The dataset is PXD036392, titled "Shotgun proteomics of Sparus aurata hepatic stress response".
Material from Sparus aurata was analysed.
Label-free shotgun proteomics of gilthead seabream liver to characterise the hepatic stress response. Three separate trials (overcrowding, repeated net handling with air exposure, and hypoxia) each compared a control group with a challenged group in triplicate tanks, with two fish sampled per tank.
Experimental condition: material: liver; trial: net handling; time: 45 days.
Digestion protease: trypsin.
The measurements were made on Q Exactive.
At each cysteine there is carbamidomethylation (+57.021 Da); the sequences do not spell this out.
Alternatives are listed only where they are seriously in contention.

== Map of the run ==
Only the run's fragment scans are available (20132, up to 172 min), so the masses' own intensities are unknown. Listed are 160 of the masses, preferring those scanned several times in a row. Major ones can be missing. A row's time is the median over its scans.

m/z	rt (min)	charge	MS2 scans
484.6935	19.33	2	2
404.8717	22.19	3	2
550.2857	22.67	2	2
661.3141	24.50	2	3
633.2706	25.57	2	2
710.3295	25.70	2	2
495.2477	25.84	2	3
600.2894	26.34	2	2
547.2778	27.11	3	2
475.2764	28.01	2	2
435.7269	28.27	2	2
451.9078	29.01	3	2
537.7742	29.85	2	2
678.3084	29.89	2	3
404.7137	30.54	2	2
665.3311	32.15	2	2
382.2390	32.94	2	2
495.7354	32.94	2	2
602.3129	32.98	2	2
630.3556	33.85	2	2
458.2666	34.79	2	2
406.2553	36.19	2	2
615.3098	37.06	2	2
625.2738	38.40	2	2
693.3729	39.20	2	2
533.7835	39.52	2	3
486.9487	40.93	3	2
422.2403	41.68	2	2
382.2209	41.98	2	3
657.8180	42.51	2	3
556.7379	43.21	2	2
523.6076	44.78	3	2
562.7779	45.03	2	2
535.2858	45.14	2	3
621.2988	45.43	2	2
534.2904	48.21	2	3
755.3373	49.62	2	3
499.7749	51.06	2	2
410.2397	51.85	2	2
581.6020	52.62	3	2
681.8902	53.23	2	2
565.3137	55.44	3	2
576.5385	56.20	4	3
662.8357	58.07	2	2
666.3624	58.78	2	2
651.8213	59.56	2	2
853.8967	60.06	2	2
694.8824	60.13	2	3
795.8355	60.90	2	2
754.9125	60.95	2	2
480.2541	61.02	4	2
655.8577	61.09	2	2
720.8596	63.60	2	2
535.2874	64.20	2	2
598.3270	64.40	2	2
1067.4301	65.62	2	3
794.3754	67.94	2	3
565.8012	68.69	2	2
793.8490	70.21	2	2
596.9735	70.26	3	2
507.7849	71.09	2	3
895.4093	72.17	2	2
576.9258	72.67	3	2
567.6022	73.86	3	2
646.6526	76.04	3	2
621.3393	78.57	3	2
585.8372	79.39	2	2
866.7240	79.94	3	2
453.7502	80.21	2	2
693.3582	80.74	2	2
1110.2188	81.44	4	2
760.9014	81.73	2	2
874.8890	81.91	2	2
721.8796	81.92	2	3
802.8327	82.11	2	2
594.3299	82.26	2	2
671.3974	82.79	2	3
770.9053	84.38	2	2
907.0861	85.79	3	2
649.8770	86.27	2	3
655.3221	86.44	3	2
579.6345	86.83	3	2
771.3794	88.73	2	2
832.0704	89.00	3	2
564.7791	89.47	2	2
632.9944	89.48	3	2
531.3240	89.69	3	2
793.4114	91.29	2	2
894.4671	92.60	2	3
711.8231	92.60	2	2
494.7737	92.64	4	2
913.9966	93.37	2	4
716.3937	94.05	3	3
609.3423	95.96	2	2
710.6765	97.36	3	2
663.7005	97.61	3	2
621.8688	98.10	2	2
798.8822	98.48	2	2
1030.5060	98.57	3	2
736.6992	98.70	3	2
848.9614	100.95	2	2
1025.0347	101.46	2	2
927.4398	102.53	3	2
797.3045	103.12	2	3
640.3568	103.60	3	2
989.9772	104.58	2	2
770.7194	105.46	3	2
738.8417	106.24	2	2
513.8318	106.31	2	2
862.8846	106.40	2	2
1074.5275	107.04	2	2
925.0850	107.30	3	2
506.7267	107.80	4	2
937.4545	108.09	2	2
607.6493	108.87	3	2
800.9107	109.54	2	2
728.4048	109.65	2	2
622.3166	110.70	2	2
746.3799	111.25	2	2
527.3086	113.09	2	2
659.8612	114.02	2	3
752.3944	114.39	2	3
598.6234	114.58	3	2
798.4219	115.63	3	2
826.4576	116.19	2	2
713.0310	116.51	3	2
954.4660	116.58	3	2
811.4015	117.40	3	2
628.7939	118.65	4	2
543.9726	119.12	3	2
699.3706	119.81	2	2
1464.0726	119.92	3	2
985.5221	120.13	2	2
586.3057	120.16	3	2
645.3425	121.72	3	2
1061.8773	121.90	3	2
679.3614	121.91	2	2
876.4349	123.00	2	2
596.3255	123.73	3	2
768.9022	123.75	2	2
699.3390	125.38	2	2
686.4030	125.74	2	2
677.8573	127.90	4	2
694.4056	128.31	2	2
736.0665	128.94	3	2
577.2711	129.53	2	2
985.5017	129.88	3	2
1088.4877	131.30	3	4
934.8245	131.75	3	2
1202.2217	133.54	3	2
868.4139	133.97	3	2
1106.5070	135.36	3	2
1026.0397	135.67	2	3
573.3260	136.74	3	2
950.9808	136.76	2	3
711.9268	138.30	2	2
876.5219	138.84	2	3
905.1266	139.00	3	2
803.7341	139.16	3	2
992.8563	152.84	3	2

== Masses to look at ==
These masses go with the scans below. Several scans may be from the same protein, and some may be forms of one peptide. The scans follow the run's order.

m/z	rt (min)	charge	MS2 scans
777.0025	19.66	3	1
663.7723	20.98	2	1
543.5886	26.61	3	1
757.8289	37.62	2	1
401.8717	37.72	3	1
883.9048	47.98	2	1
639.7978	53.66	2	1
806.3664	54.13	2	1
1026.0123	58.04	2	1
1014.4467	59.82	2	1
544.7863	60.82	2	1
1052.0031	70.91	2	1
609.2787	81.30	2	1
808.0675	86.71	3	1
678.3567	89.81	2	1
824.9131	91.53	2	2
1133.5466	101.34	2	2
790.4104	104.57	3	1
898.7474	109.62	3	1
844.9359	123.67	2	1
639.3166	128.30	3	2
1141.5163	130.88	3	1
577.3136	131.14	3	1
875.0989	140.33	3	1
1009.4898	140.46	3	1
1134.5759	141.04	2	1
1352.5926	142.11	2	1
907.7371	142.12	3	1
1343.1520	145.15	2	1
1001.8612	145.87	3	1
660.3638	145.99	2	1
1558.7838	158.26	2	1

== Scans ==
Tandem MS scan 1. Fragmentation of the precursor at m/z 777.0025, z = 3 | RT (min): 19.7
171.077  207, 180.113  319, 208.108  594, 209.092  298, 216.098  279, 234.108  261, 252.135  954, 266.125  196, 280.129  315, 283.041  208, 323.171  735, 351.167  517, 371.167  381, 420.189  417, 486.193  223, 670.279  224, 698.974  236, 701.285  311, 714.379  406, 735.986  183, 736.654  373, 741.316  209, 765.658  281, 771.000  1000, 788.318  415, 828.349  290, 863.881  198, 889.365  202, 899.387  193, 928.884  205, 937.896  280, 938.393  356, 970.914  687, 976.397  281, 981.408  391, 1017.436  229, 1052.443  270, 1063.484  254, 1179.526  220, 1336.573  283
Best match: QPAASAGDRPEDSASTSGSADHQS (highly likely)
Fragment annotation: b2-H2O at 208.108, b2-NH3 at 209.092, y2-H2O at 216.098, y2 at 234.108, int. HQ at 266.125, b3-NH3 at 280.129, b4-NH3 at 351.167, y3 at 371.167, y4 at 486.193, y7 at 701.285, parent-H2O+++ at 771.000, y8 at 788.318, y9 at 889.365, y19-H2O++ at 928.884, y19++ at 937.896, y19++ 13C at 938.393, b21-H2O++ at 970.914, y10 at 976.397, y20++ at 981.408, y22++ at 1052.443, b11-NH3 at 1063.484, b14-NH3 at 1336.573

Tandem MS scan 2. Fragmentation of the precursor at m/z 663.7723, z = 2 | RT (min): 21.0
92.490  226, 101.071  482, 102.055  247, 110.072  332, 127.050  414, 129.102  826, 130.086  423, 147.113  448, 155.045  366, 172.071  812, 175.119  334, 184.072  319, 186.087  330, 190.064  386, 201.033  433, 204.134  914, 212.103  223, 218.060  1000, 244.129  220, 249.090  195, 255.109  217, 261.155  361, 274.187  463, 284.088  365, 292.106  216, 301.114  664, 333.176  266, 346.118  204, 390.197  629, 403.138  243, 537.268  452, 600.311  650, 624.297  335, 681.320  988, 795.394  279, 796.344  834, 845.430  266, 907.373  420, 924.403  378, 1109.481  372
Best match: GCGQQDGSFGEGK (almost certain)
Fragment annotation: immonium Q at 101.071, immonium E at 102.055, y1-H2O at 129.102, y1-NH3 at 130.086, y1 at 147.113, int. GQ at 186.087, a2 at 190.064, y2 at 204.134, b2 at 218.060, int. QDG at 301.114, y3 at 333.176, int. CGQ at 346.118, y4 at 390.197, b4 at 403.138, y5 at 537.268, y6 at 624.297, y7 at 681.320, y8 at 796.344, y9-NH3 at 907.373, y9 at 924.403, y11 at 1109.481

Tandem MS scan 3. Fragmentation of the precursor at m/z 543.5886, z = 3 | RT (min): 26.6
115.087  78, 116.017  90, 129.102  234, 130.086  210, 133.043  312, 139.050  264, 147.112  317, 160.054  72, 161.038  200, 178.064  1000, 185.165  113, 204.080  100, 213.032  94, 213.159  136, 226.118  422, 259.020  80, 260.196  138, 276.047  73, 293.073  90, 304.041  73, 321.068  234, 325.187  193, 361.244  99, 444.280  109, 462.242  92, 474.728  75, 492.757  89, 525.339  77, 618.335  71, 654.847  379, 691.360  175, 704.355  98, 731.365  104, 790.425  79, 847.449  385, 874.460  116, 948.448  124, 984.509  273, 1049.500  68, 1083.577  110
Best match: CCPQVHGVTNDTIK (almost certain)
Fragment annotation: y1-H2O at 129.102, y1-NH3 at 130.086, a1 at 133.043, y1 at 147.112, int. PQ at 226.118, y2 at 260.196, a2 at 293.073, b2 at 321.068, int. PQV at 325.187, y3 at 361.244, int. PQVH at 462.242, y9++ at 492.757, int. PQVHGV at 618.335, y12++ at 654.847, y6 at 691.360, y7 at 790.425, y8 at 847.449, y9 at 984.509, y10 at 1083.577

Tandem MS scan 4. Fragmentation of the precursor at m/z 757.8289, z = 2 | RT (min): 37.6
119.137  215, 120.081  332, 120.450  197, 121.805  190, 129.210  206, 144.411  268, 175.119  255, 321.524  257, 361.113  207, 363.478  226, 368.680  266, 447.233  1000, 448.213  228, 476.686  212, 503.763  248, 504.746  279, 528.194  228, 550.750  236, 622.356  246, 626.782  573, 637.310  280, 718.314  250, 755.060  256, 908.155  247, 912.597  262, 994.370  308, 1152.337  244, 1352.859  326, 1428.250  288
Best match: FDEDDTRDAQFR (highly likely)
Fragment annotation: immonium F at 120.081, y1 at 175.119, y7++ at 447.233, y8++ at 504.746, y10++ at 626.782, b8 at 994.370

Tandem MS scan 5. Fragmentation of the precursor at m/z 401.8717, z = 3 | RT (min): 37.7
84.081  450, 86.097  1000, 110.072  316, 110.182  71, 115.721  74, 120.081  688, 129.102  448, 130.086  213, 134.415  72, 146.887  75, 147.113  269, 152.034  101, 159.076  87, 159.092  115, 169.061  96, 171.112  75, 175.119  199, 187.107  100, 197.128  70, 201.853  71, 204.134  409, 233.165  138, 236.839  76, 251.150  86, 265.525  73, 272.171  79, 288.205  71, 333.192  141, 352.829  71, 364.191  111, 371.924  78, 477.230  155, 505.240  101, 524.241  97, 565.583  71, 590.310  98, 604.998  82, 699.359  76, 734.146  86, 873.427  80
Best match: LFSEHLSADGK (almost certain)
Fragment annotation: immonium K-NH3 at 84.081, immonium L/I at 86.097, immonium H at 110.072, immonium F at 120.081, y1-H2O at 129.102, y1-NH3 at 130.086, y1 at 147.113, int. SA at 159.076, y2-NH3 at 187.107, y2 at 204.134, a2 at 233.165, int. HL at 251.150, b6++ at 364.191, b4 at 477.230, y6 at 590.310

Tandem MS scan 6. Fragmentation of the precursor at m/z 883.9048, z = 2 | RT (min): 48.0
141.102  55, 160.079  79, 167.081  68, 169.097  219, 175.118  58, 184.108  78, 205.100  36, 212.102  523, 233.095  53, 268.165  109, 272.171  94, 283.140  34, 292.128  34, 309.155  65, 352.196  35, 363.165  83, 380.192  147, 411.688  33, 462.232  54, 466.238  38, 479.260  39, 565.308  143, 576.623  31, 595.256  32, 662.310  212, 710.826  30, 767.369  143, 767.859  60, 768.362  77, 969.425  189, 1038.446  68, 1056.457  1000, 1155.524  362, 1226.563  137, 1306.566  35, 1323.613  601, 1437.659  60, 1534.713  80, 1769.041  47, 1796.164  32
Best match: MTPNPAVSSDSDVQYR (almost certain)
Fragment annotation: int. PA-CO at 141.102, int. PA at 169.097, y1 at 175.118, int. PN-CO at 184.108, a2 at 205.100, int. PN at 212.102, b2 at 233.095, int. PAV at 268.165, int. NPA at 283.140, int. QY at 292.128, int. PNP at 309.155, int. PNPA at 380.192, y3 at 466.238, int. PNPAV at 479.260, y4 at 565.308, b6-NH3 at 595.256, y12++ at 662.310, y13-NH3++ at 710.826, y6 at 767.369, y14++ at 767.859, y14++ 13C at 768.362, y8 at 969.425, y9-H2O at 1038.446, y9 at 1056.457, y10 at 1155.524, y11 at 1226.563, y12 at 1323.613, y13 at 1437.659, y14 at 1534.713

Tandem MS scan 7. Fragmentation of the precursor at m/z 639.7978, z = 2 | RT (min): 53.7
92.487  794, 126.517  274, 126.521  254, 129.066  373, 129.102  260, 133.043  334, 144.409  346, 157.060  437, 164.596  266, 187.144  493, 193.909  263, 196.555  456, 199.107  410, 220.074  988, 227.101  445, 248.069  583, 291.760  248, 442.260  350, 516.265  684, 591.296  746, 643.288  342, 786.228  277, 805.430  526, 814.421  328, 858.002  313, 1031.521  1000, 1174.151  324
Best match: CSPETLSDLEK (highly likely)
Fragment annotation: y1-H2O at 129.102, a1 at 133.043, int. PE-CO at 199.107, a2 at 220.074, int. PE at 227.101, b2 at 248.069, y9++ at 516.265, y5 at 591.296, int. PETLSD at 643.288, y7 at 805.430, y9 at 1031.521

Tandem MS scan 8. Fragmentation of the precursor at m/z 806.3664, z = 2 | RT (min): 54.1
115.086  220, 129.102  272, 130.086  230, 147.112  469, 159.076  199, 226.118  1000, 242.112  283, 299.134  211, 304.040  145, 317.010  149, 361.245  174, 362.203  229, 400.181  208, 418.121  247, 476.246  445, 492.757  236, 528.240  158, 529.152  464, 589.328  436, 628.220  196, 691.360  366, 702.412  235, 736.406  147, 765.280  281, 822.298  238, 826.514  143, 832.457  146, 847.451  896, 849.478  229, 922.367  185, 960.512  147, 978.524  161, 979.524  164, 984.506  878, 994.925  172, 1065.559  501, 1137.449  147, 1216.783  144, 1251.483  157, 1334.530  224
Relative to scan 3, this peptide measures about 17.03 Da lighter. The peaks in common include scan 3's y1, y3, y6, y8, y9 and y9++.
Best match: CCPQ[Ammonia-loss]VHGVTNDTIK (more likely than not)
Fragment annotation: y1-H2O at 129.102, y1-NH3 at 130.086, y1 at 147.112, y3 at 361.245, b3 at 418.121, y9++ at 492.757, b4 at 529.152, b5 at 628.220, y6 at 691.360, b6 at 765.280, b7 at 822.298, y8 at 847.451, y9 at 984.506, y10-H2O at 1065.559, b11 at 1251.483, b12-H2O at 1334.530

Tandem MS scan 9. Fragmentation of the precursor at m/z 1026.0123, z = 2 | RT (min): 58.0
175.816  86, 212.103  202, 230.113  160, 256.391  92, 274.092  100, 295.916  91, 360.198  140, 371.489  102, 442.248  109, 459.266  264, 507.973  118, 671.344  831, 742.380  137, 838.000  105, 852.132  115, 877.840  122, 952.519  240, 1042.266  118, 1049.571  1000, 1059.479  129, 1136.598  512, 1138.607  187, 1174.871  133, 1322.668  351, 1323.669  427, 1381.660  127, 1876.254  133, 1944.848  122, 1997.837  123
Best match: GTAVSANQGESPPLAPDVANR (highly likely)
Fragment annotation: b3-H2O at 212.103, b3 at 230.113, y3 at 360.198, y4 at 459.266, y6 at 671.344, y7 at 742.380, y9 at 952.519, y10 at 1049.571, y11 at 1136.598, y13 at 1322.668, y13 13C at 1323.669

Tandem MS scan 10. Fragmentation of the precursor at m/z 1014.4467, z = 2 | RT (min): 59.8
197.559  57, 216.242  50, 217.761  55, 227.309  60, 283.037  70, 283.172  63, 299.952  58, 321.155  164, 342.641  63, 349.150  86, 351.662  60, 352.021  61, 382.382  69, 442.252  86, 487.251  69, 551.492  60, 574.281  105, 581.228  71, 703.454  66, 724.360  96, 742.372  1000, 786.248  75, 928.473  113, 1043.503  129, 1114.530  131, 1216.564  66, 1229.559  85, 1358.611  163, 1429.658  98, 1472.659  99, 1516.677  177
Best match: SGGFYSAEDADSVPASGGPEK (almost certain)
Fragment annotation: a4 at 321.155, b4 at 349.150, y5 at 487.251, y6 at 574.281, b6-H2O at 581.228, y8-H2O at 724.360, y8 at 742.372, y10 at 928.473, y11 at 1043.503, y12 at 1114.530, y13 at 1229.559, y14 at 1358.611, y15 at 1429.658, y16 at 1516.677

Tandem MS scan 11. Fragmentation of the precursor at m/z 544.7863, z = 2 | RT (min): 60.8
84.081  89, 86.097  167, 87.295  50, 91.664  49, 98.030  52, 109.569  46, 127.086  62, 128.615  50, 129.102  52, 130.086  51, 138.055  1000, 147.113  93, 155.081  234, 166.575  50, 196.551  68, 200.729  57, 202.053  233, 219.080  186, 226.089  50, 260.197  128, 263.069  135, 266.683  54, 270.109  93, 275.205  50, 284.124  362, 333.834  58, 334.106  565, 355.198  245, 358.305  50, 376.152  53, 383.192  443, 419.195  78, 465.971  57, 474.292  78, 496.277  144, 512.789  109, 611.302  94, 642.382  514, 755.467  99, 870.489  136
Best match: AM[Oxidation]DLPADVIK (almost certain)
Fragment annotation: immonium K-NH3 at 84.081, immonium L/I at 86.097, y1-H2O at 129.102, y1-NH3 at 130.086, y1 at 147.113, b2-CH4SO at 155.081, b2 at 219.080, y2 at 260.197, b3-CH4SO at 270.109, int. PAD at 284.124, b3 at 334.106, int. M[Oxidation]DL at 376.152, b4-CH4SO at 383.192, y4 at 474.292, int. PADVI at 496.277, parent-CH4SO++ at 512.789, y6 at 642.382, y7 at 755.467, y8 at 870.489

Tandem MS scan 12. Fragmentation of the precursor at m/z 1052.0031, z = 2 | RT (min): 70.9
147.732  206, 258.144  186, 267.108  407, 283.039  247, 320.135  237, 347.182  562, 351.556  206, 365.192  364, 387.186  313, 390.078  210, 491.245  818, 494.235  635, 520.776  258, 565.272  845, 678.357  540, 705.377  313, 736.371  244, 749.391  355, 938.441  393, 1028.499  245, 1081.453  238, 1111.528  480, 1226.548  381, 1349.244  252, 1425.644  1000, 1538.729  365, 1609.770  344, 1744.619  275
Best match: NIHEALAQDYQDTLSQEK (almost certain)
Fragment annotation: y2-H2O at 258.144, int. HE at 267.108, b3-H2O at 347.182, b3 at 365.192, y3-NH3 at 387.186, y4 at 491.245, b4 at 494.235, b5 at 565.272, b6 at 678.357, y6 at 705.377, b7 at 749.391, y16++ at 938.441, y9 at 1111.528, y10 at 1226.548, y12 at 1425.644, y13 at 1538.729, y14 at 1609.770

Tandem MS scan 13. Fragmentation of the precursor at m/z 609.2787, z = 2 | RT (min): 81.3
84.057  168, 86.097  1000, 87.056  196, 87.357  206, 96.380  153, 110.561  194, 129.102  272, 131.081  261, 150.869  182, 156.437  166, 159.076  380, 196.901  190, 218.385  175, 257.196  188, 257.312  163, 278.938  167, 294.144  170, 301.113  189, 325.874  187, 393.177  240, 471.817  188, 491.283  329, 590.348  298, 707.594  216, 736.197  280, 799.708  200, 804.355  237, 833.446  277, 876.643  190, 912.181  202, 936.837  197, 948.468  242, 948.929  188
Best match: GENLTYFMDK (highly likely)
Fragment annotation: immonium L/I at 86.097, immonium N at 87.056, y1-H2O at 129.102, a2 at 159.076, b3 at 301.113, y3 at 393.177, y6 at 804.355

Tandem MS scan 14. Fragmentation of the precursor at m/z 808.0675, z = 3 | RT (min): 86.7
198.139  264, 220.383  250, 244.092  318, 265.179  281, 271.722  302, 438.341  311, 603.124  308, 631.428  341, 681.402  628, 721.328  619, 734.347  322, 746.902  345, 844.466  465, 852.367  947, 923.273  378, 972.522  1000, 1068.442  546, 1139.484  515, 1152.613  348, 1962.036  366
Best match: RIPSAVGYQPTLATDMGTMQER (highly likely)
Fragment annotation: b7 at 681.402, y6 at 721.328, b8 at 844.466, y7 at 852.367, b9 at 972.522, y9 at 1068.442, y10 at 1139.484, b11-H2O at 1152.613

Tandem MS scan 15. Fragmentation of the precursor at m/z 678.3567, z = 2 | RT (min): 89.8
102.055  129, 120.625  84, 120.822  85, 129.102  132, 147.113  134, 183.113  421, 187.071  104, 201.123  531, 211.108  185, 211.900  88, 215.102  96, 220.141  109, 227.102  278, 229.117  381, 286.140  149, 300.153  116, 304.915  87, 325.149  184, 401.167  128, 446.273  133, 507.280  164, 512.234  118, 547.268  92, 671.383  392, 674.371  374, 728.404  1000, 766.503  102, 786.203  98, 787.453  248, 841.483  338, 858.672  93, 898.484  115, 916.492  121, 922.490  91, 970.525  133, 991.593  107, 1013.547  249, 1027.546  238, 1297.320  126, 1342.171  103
Best match: EVNPEIGDILEK (almost certain)
Fragment annotation: a1 at 102.055, y1-H2O at 129.102, y1 at 147.113, a2 at 201.123, b2-H2O at 211.108, b2 at 229.117, int. IGD at 286.140, int. EIG at 300.153, b3-H2O at 325.149, y9++ at 507.280, int. PEIGD at 512.234, y6 at 674.371, y7 at 787.453, y8-H2O at 898.484, y8 at 916.492, y9 at 1013.547
Likely interfering peptide: IDVGEIGPQALSR (2+, m/z 677.87): y4 at 446.273, y6 at 671.383, y7 at 728.404, y8 at 841.483, y9 at 970.525, y10 at 1027.546

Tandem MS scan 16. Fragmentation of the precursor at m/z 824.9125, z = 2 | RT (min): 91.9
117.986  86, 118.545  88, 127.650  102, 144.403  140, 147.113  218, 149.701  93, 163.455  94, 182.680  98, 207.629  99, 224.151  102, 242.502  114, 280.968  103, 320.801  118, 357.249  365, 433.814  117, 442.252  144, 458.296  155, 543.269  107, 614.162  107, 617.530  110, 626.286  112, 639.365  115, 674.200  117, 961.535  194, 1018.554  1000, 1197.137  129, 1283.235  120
Best match: DSGSGNIGPFSTATPLK (highly likely)
Fragment annotation: y1 at 147.113, y3 at 357.249, y4 at 458.296, y9 at 961.535, y10 at 1018.554

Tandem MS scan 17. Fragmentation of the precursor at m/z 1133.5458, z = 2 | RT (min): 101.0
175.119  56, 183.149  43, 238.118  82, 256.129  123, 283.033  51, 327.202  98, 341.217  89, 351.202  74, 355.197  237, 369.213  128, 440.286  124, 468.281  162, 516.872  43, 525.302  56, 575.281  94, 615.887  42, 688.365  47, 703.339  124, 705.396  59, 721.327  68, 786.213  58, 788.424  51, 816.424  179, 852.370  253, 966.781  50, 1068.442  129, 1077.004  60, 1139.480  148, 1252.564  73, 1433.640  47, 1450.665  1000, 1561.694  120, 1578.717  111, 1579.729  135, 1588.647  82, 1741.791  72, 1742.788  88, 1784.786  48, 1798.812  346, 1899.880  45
Against scan 14, this peptide measures about 156.10 Da lighter. Recurring here: that scan's y6, y7, y9 and y10. Shifted by that mass: scan 14's b7 to 525.302 (b6 here), b8 to 688.365 (b7 here), b9 to 816.424 (b8 here).
Best match: IPSAVGYQPTLATDMGTMQER (almost certain)
Fragment annotation: y1 at 175.119, a2 at 183.149, int. PSA-H2O at 238.118, int. PSA at 256.129, a4 at 341.217, b4-H2O at 351.202, int. PSAV at 355.197, b4 at 369.213, a5 at 440.286, b5 at 468.281, b6 at 525.302, int. PSAVGY at 575.281, b7 at 688.365, y6 at 721.327, a8 at 788.424, b8 at 816.424, y7 at 852.370, y9 at 1068.442, y20++ at 1077.004, y10 at 1139.480, y11 at 1252.564, y13-NH3 at 1433.640, y13 at 1450.665, y14-NH3 at 1561.694, y14 at 1578.717, y14 13C at 1579.729, y15 at 1741.791, y15 13C at 1742.788, y16 at 1798.812

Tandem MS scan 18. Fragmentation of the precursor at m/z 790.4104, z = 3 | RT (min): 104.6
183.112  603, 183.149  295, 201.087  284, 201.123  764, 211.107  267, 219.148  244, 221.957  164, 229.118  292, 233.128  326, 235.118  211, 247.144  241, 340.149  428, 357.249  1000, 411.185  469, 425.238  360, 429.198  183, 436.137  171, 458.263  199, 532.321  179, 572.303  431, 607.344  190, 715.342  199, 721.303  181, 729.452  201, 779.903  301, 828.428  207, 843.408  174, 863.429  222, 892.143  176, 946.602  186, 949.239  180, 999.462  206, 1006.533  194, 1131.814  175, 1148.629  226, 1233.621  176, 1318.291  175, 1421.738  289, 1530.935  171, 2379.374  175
Best match: EVEAVVSPHCIFASNTSALPIK (highly likely)
Fragment annotation: int. EA at 201.087, a2 at 201.123, b2-H2O at 211.107, b2 at 229.118, int. PH at 235.118, b3-H2O at 340.149, y3 at 357.249, b4-H2O at 411.185, b4 at 429.198, y7 at 729.452, y14++ at 779.903, y15++ at 828.428, y16-NH3++ at 863.429, y19++ at 1006.533, y11 at 1148.629, y13 at 1421.738

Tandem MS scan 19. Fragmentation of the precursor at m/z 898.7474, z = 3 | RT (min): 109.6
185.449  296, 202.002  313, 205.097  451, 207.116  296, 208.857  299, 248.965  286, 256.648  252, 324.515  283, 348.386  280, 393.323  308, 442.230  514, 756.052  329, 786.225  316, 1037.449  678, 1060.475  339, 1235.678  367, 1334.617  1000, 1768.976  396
Best match: GFAEGLWEIENNPTVTHEGYESSK (about even)
Fragment annotation: b2 at 205.097, y9 at 1037.449, y18++ at 1060.475, y12 at 1334.617

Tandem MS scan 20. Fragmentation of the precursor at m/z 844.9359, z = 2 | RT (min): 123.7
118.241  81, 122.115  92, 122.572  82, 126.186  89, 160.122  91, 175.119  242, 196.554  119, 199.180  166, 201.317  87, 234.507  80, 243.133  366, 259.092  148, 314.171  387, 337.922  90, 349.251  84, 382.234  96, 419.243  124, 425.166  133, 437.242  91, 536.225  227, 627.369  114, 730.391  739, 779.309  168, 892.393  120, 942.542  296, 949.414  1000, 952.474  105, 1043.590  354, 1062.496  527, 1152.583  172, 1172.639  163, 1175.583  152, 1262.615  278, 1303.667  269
Best match: LEALSLLGLQDSNCR (almost certain)
Fragment annotation: y1 at 175.119, b2 at 243.133, b3 at 314.171, y4 at 536.225, b6 at 627.369, y6 at 779.309, y7 at 892.393, y8 at 949.414, y9 at 1062.496, y10 at 1175.583, y11 at 1262.615
Likely interfering peptide: GAEEMETVIPVDIMR (2+, m/z 845.41): y3 at 419.243, y6 at 730.391, y8 at 942.542, y9 at 1043.590, y10 at 1172.639, y11 at 1303.667

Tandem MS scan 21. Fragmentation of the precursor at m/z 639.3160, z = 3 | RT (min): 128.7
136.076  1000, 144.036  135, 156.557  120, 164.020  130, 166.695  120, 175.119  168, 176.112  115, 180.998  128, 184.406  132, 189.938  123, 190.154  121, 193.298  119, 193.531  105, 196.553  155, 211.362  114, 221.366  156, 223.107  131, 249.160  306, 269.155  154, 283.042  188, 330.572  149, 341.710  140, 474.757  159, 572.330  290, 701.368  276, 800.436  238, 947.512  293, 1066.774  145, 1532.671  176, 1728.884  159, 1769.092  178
Best match: LYGEQSYQFVEHFLR (highly likely)
Fragment annotation: immonium Y at 136.076, y1 at 175.119, a2 at 249.160, y4 at 572.330, y5 at 701.368, y6 at 800.436, y7 at 947.512

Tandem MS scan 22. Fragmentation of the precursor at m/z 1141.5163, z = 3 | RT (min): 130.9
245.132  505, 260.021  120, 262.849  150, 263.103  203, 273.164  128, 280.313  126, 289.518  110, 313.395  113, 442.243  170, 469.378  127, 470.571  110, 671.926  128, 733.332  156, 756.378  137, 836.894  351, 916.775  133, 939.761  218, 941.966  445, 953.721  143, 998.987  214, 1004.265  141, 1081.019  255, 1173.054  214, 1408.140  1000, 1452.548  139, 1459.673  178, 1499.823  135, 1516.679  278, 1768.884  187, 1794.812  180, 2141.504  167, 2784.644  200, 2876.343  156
Best match: MLFDTPEEDANYNPLPEERPGGFAWGEGQR (about even)
Fragment annotation: b2 at 245.132, y15++ at 836.894, y17++ at 941.966, y18++ at 998.987, y21++ at 1173.054, y25++ at 1408.140

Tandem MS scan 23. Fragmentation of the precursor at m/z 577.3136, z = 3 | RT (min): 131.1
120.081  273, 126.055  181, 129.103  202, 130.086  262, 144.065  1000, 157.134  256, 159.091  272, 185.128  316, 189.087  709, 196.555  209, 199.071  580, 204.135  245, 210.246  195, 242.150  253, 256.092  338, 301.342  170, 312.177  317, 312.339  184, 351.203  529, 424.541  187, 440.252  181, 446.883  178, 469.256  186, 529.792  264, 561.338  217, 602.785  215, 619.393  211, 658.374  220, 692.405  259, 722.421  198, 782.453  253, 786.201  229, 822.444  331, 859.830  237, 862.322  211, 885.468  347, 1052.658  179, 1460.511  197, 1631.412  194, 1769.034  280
Best match: DTGLATLHVFNPIFGK (highly likely)
Fragment annotation: immonium F at 120.081, y1-H2O at 129.103, y1-NH3 at 130.086, a2 at 189.087, b2-H2O at 199.071, y2 at 204.135, int. GLA at 242.150, b3-H2O at 256.092, y3 at 351.203, y9++ at 529.792, y5 at 561.338, y7 at 822.444

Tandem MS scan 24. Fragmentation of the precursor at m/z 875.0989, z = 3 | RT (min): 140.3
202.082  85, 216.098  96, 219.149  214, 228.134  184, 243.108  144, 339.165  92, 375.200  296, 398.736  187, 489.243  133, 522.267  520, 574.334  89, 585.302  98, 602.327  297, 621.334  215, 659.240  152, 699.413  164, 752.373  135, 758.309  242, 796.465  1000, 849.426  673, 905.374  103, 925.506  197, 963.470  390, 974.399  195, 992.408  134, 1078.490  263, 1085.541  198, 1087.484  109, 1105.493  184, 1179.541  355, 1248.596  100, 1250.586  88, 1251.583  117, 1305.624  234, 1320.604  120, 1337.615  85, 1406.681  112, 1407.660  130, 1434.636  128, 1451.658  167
Best match: FVQNIINTEINSATDNPMVFAER (almost certain)
Fragment annotation: int. NS at 202.082, int. NT at 216.098, a2 at 219.149, int. VQ at 228.134, int. QN at 243.108, b3 at 375.200, b4 at 489.243, y4 at 522.267, a5 at 574.334, b5-NH3 at 585.302, b5 at 602.327, y5 at 621.334, y6 at 752.373, y7 at 849.426, y8 at 963.470, y9 at 1078.490, y10 at 1179.541, y11 at 1250.586, y11 13C at 1251.583, y12-NH3 at 1320.604, y12 at 1337.615, y13-NH3 at 1434.636, y13 at 1451.658

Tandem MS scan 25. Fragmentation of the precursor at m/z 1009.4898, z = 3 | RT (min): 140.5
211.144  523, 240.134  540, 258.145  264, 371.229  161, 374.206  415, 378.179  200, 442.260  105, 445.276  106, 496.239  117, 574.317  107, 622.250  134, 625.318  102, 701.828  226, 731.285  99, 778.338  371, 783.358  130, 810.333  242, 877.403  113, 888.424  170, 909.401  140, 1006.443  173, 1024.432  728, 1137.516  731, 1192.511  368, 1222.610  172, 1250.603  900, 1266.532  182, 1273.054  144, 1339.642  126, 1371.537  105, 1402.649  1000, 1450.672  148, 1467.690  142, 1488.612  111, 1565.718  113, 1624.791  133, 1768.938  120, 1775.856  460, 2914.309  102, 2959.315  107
Best match: no reliable match

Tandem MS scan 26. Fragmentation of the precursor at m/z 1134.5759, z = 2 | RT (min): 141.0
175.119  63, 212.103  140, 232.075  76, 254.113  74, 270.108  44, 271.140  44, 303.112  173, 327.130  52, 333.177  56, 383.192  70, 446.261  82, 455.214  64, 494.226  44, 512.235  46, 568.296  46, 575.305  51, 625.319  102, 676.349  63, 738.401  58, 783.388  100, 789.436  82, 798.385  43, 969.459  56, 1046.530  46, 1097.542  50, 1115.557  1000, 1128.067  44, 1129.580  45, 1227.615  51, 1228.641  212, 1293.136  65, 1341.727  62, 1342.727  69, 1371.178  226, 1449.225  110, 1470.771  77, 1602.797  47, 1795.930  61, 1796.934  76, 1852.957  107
Best match: ACALGPDLELLPGGDLTEIGEK (almost certain)
Fragment annotation: int. PGG at 212.103, b2 at 232.075, int. GPD at 270.108, b3 at 303.112, int. PGGD at 327.130, y3 at 333.177, int. LGPD at 383.192, y4 at 446.261, int. PDLE at 455.214, int. PDLEL at 568.296, y5 at 575.305, y6 at 676.349, y7 at 789.436, b8 at 798.385, y11-H2O at 1097.542, y11 at 1115.557, y12 at 1228.641, y13 at 1341.727, y13 13C at 1342.727, y14 at 1470.771, y17 at 1795.930, y17 13C at 1796.934, y18 at 1852.957

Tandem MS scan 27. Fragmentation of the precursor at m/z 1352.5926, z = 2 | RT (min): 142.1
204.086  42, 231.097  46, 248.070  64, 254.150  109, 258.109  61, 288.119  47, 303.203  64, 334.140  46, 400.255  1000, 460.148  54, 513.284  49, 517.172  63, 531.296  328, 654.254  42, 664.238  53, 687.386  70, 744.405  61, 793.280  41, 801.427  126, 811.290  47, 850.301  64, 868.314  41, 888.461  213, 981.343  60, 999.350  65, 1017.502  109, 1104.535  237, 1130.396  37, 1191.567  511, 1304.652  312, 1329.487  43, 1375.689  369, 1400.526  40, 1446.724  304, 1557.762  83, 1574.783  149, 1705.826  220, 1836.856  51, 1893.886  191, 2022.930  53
Best match: SCTEGFEGMMQAALSSESGGGVMPGVK (almost certain)
Fragment annotation: int. TE at 231.097, b2 at 248.070, int. PGV at 254.150, int. TEG at 288.119, y3 at 303.203, int. EGF at 334.140, y4 at 400.255, b4-H2O at 460.148, b5-H2O at 517.172, y5 at 531.296, b6-H2O at 664.238, y7 at 687.386, y8 at 744.405, b7-H2O at 793.280, y9 at 801.427, b7 at 811.290, b8-H2O at 850.301, b8 at 868.314, y10 at 888.461, b9-H2O at 981.343, b9 at 999.350, y11 at 1017.502, y12 at 1104.535, b10 at 1130.396, y13 at 1191.567, y14 at 1304.652, b12 at 1329.487, y15 at 1375.689, b13 at 1400.526, y16 at 1446.724, y17-NH3 at 1557.762, y17 at 1574.783, y18 at 1705.826, y19 at 1836.856, y20 at 1893.886, y21 at 2022.930

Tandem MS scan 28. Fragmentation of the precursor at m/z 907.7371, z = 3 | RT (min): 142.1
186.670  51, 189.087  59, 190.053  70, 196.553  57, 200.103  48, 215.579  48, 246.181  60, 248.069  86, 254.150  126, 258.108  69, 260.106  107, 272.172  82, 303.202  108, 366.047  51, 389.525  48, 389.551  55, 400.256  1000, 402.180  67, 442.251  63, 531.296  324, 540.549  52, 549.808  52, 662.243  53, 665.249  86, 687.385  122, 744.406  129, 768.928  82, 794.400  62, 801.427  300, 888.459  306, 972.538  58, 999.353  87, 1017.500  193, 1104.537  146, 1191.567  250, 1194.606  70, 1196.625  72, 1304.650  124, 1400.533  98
Best match: SCTEGFEGMM[Oxidation]QAALSSESGGGVMPGVK isolated at M+1 (more likely than not); else SCTEGFEGM[Oxidation]MQAALSSESGGGVMPGVK isolated at M+1 (less likely)
Fragment annotation (top candidate): int. QA at 200.103, y2 at 246.181, b2 at 248.069, int. PGV at 254.150, y3 at 303.202, y4 at 400.256, y5 at 531.296, y7 at 687.385, y8 at 744.406, y9 at 801.427, y10 at 888.459, b9 at 999.353, y11 at 1017.500, y12 at 1104.537, y13 at 1191.567, y14 at 1304.650

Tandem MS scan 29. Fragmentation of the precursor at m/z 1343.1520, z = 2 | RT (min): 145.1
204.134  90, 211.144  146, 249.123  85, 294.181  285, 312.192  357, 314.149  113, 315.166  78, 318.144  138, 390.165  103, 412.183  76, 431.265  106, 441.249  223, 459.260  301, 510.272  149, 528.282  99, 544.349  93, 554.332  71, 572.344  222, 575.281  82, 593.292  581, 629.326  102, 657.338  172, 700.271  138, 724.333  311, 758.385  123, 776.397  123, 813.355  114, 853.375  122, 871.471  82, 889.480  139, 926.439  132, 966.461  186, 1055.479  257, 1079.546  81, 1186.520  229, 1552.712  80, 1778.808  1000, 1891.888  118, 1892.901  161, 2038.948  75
Best match: TSFPLTFIPEANCQILEMPYEGK (highly likely)
Fragment annotation: y2 at 204.134, int. PL at 211.144, int. TF at 249.123, int. PLT-H2O at 294.181, int. PLT at 312.192, y3-H2O at 315.166, b3-H2O at 318.144, int. PYE at 390.165, int. PEAN at 412.183, int. FPLT at 459.260, b5-H2O at 528.282, int. PLTFI at 572.344, y5-H2O at 575.281, y5 at 593.292, b6-H2O at 629.326, int. PEANCQ at 700.271, y6 at 724.333, b7-H2O at 776.397, y7 at 853.375, b8-H2O at 889.480, y8 at 966.461, y9 at 1079.546, y13 at 1552.712, y15 at 1778.808, y16 at 1891.888, y16 13C at 1892.901, y17 at 2038.948

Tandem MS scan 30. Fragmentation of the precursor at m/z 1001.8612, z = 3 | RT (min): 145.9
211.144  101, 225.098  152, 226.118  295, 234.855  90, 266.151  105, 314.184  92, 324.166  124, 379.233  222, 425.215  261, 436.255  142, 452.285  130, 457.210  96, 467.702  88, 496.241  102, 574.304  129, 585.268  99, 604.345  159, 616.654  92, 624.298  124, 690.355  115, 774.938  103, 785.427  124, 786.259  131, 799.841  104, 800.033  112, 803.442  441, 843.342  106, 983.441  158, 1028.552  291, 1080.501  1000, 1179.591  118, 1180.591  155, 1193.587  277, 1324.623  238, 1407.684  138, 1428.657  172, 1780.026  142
Best match: SHVTPPALPQPILQSLMLPLMDQDYAK (highly likely)
Fragment annotation: int. LP at 211.144, b2 at 225.098, int. PQ at 226.118, int. PPA at 266.151, b3 at 324.166, int. PPAL at 379.233, b4 at 425.215, int. LPQP at 436.255, int. QPIL at 452.285, int. PLMD at 457.210, y4 at 496.241, int. PLMDQ at 585.268, int. PPALPQ at 604.345, y5 at 624.298, b7 at 690.355, b15-H2O++ at 774.938, b8-H2O at 785.427, b8 at 803.442, y8 at 983.441, b10 at 1028.552, y9 at 1080.501, y10 at 1193.587, y11 at 1324.623

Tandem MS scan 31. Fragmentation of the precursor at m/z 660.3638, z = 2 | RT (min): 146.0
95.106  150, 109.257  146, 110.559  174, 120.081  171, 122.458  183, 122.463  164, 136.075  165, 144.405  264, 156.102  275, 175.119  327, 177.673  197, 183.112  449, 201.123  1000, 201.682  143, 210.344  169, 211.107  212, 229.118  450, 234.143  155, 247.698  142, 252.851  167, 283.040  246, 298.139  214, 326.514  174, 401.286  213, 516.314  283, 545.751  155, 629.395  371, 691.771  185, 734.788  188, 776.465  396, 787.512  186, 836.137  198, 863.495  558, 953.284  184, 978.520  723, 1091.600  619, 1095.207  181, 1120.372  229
Best match: EVIDSFLDLIR (almost certain)
Fragment annotation: immonium F at 120.081, y1 at 175.119, a2 at 201.123, b2-H2O at 211.107, b2 at 229.118, y3 at 401.286, y4 at 516.314, y5 at 629.395, y6 at 776.465, y7 at 863.495, y8 at 978.520, y9 at 1091.600

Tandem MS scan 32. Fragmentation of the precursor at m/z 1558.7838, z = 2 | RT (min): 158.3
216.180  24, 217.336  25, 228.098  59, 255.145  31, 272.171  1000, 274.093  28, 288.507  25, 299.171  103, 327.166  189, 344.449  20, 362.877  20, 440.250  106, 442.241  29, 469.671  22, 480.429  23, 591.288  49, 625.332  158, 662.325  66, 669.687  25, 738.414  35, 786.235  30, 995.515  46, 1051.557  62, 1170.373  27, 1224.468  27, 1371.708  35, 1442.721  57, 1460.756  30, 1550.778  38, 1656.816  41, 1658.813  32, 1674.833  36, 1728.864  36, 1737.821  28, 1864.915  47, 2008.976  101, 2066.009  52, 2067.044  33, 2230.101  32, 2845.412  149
Best match: [Acetyl]-ANVLQGIQEIGSHAVDIYDYLLAGFDPR (almost certain)
Fragment annotation: b2 at 228.098, y2-NH3 at 255.145, y2 at 272.171, a3 at 299.171, b3 at 327.166, b4 at 440.250, y5 at 591.288, b6 at 625.332, y6 at 662.325, b7 at 738.414, b9 at 995.515, y9 at 1051.557, b13-H2O at 1371.708, y12 at 1442.721, b14 at 1460.756, y14 at 1656.816, b16 at 1674.833, y16 at 1864.915, y18 at 2008.976, b19 at 2066.009, b26 at 2845.412

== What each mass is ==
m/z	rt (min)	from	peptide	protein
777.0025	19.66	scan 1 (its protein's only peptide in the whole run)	QPAASAGDRPEDSASTSGSADHQS	FNTB (rests on one peptide)
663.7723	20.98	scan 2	GCGQQDGSFGEGK	Zgc:152951 (A0A671XD13)
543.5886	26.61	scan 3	CCPQVHGVTNDTIK	HAL
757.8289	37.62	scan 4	FDEDDTRDAQFR	Serpin B6 (A0A671Z2S5)
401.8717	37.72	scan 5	LFSEHLSADGK	Zgc:152951 (A0A671XD13)
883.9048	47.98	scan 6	MTPNPAVSSDSDVQYR	HADHA
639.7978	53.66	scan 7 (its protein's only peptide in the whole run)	CSPETLSDLEK	TSPAN6 (rests on one peptide)
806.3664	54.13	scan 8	CCPQ[Ammonia-loss]VHGVTNDTIK (uncertain)	HAL, if the peptide is right
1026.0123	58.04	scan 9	GTAVSANQGESPPLAPDVANR	SPATA20
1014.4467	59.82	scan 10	SGGFYSAEDADSVPASGGPEK	SPATA20
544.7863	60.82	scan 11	AM[Oxidation]DLPADVIK	a variant or close relative of Fatty acid-binding protein, liver-type (Q4QY75)
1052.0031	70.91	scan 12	NIHEALAQDYQDTLSQEK	IQGAP2
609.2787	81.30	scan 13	GENLTYFMDK	Zgc:64106 (A0A671U413)
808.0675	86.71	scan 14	RIPSAVGYQPTLATDMGTMQER	ATP5F1B
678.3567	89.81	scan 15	EVNPEIGDILEK	HADHA
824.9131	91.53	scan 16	DSGSGNIGPFSTATPLK	C1q domain-containing protein (A0A671XYN3)
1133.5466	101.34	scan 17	IPSAVGYQPTLATDMGTMQER	ATP5F1B
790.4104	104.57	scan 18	EVEAVVSPHCIFASNTSALPIK	HADHA
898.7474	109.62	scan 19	GFAEGLWEIENNPTVTHEGYESSK (uncertain)	HDGF, if the peptide is right
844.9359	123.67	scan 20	LEALSLLGLQDSNCR	IQGAP2
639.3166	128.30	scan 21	LYGEQSYQFVEHFLR	Serpin B6 (A0A671Z2S5)
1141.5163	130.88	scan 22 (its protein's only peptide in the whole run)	MLFDTPEEDANYNPLPEERPGGFAWGEGQR (uncertain)	DERL2, if the peptide is right (rests on one peptide)
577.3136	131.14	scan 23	DTGLATLHVFNPIFGK	EMC1
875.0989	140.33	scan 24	FVQNIINTEINSATDNPMVFAER	HAL
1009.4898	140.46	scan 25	unknown	-
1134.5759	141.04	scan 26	ACALGPDLELLPGGDLTEIGEK	abcc2
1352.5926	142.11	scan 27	SCTEGFEGMMQAALSSESGGGVMPGVK	nceh1a
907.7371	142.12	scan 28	SCTEGFEGMM[Oxidation]QAALSSESGGGVMPGVK isolated at M+1 (site uncertain)	nceh1a
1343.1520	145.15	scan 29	TSFPLTFIPEANCQILEMPYEGK	Serpin B6 (A0A671Z2S5)
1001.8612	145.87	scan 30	SHVTPPALPQPILQSLMLPLMDQDYAK	EMC1
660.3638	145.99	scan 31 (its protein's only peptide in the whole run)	EVIDSFLDLIR	SLC1A5 (rests on one peptide)
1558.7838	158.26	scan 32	[Acetyl]-ANVLQGIQEIGSHAVDIYDYLLAGFDPR	ELOVL1

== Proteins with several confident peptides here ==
- Scans 2 and 5: 2 peptides of Zgc:152951 (zgc:152951, A0A671XD13). These scans cover residues 193-205 and 250-260 of its 492 residues.
- Scans 3 and 24: 2 peptides of Histidine ammonia-lyase (HAL, A0A671U271). These scans cover residues 429-465 of its 684 residues. Scan 8 may belong here too.
- Scans 4, 21 and 29: 3 peptides of Serpin B6 (LOC115569725, A0A671Z2S5). These scans cover residues 132-146, 215-226 and 242-264 of its 424 residues.
- Scans 6, 15 and 18: 3 peptides of Trifunctional enzyme subunit alpha, mitochondrial (HADHA, A0A671Z208). These scans cover residues 461-482, 647-658 and 661-676 of its 763 residues.
- Scans 9 and 10: 2 peptides of Spermatogenesis associated 20 (SPATA20, A0A671Y9M6). These scans cover residues 276-296 and 426-446 of its 844 residues.
- Scans 12 and 20: 2 peptides of IQ motif containing GTPase activating protein 2 (IQGAP2, A0A671TM12). These scans cover residues 256-273 and 338-352 of its 1662 residues.
- Scans 14 and 17: 2 peptides of ATP synthase subunit beta (ATP5F1B, A0A671YXY2). These scans cover residues 337-358 of its 541 residues.
- Scans 23 and 30: 2 peptides of ER membrane protein complex subunit 1 (EMC1, A0A671TIR2). These scans cover residues 584-599 and 601-627 of its 982 residues.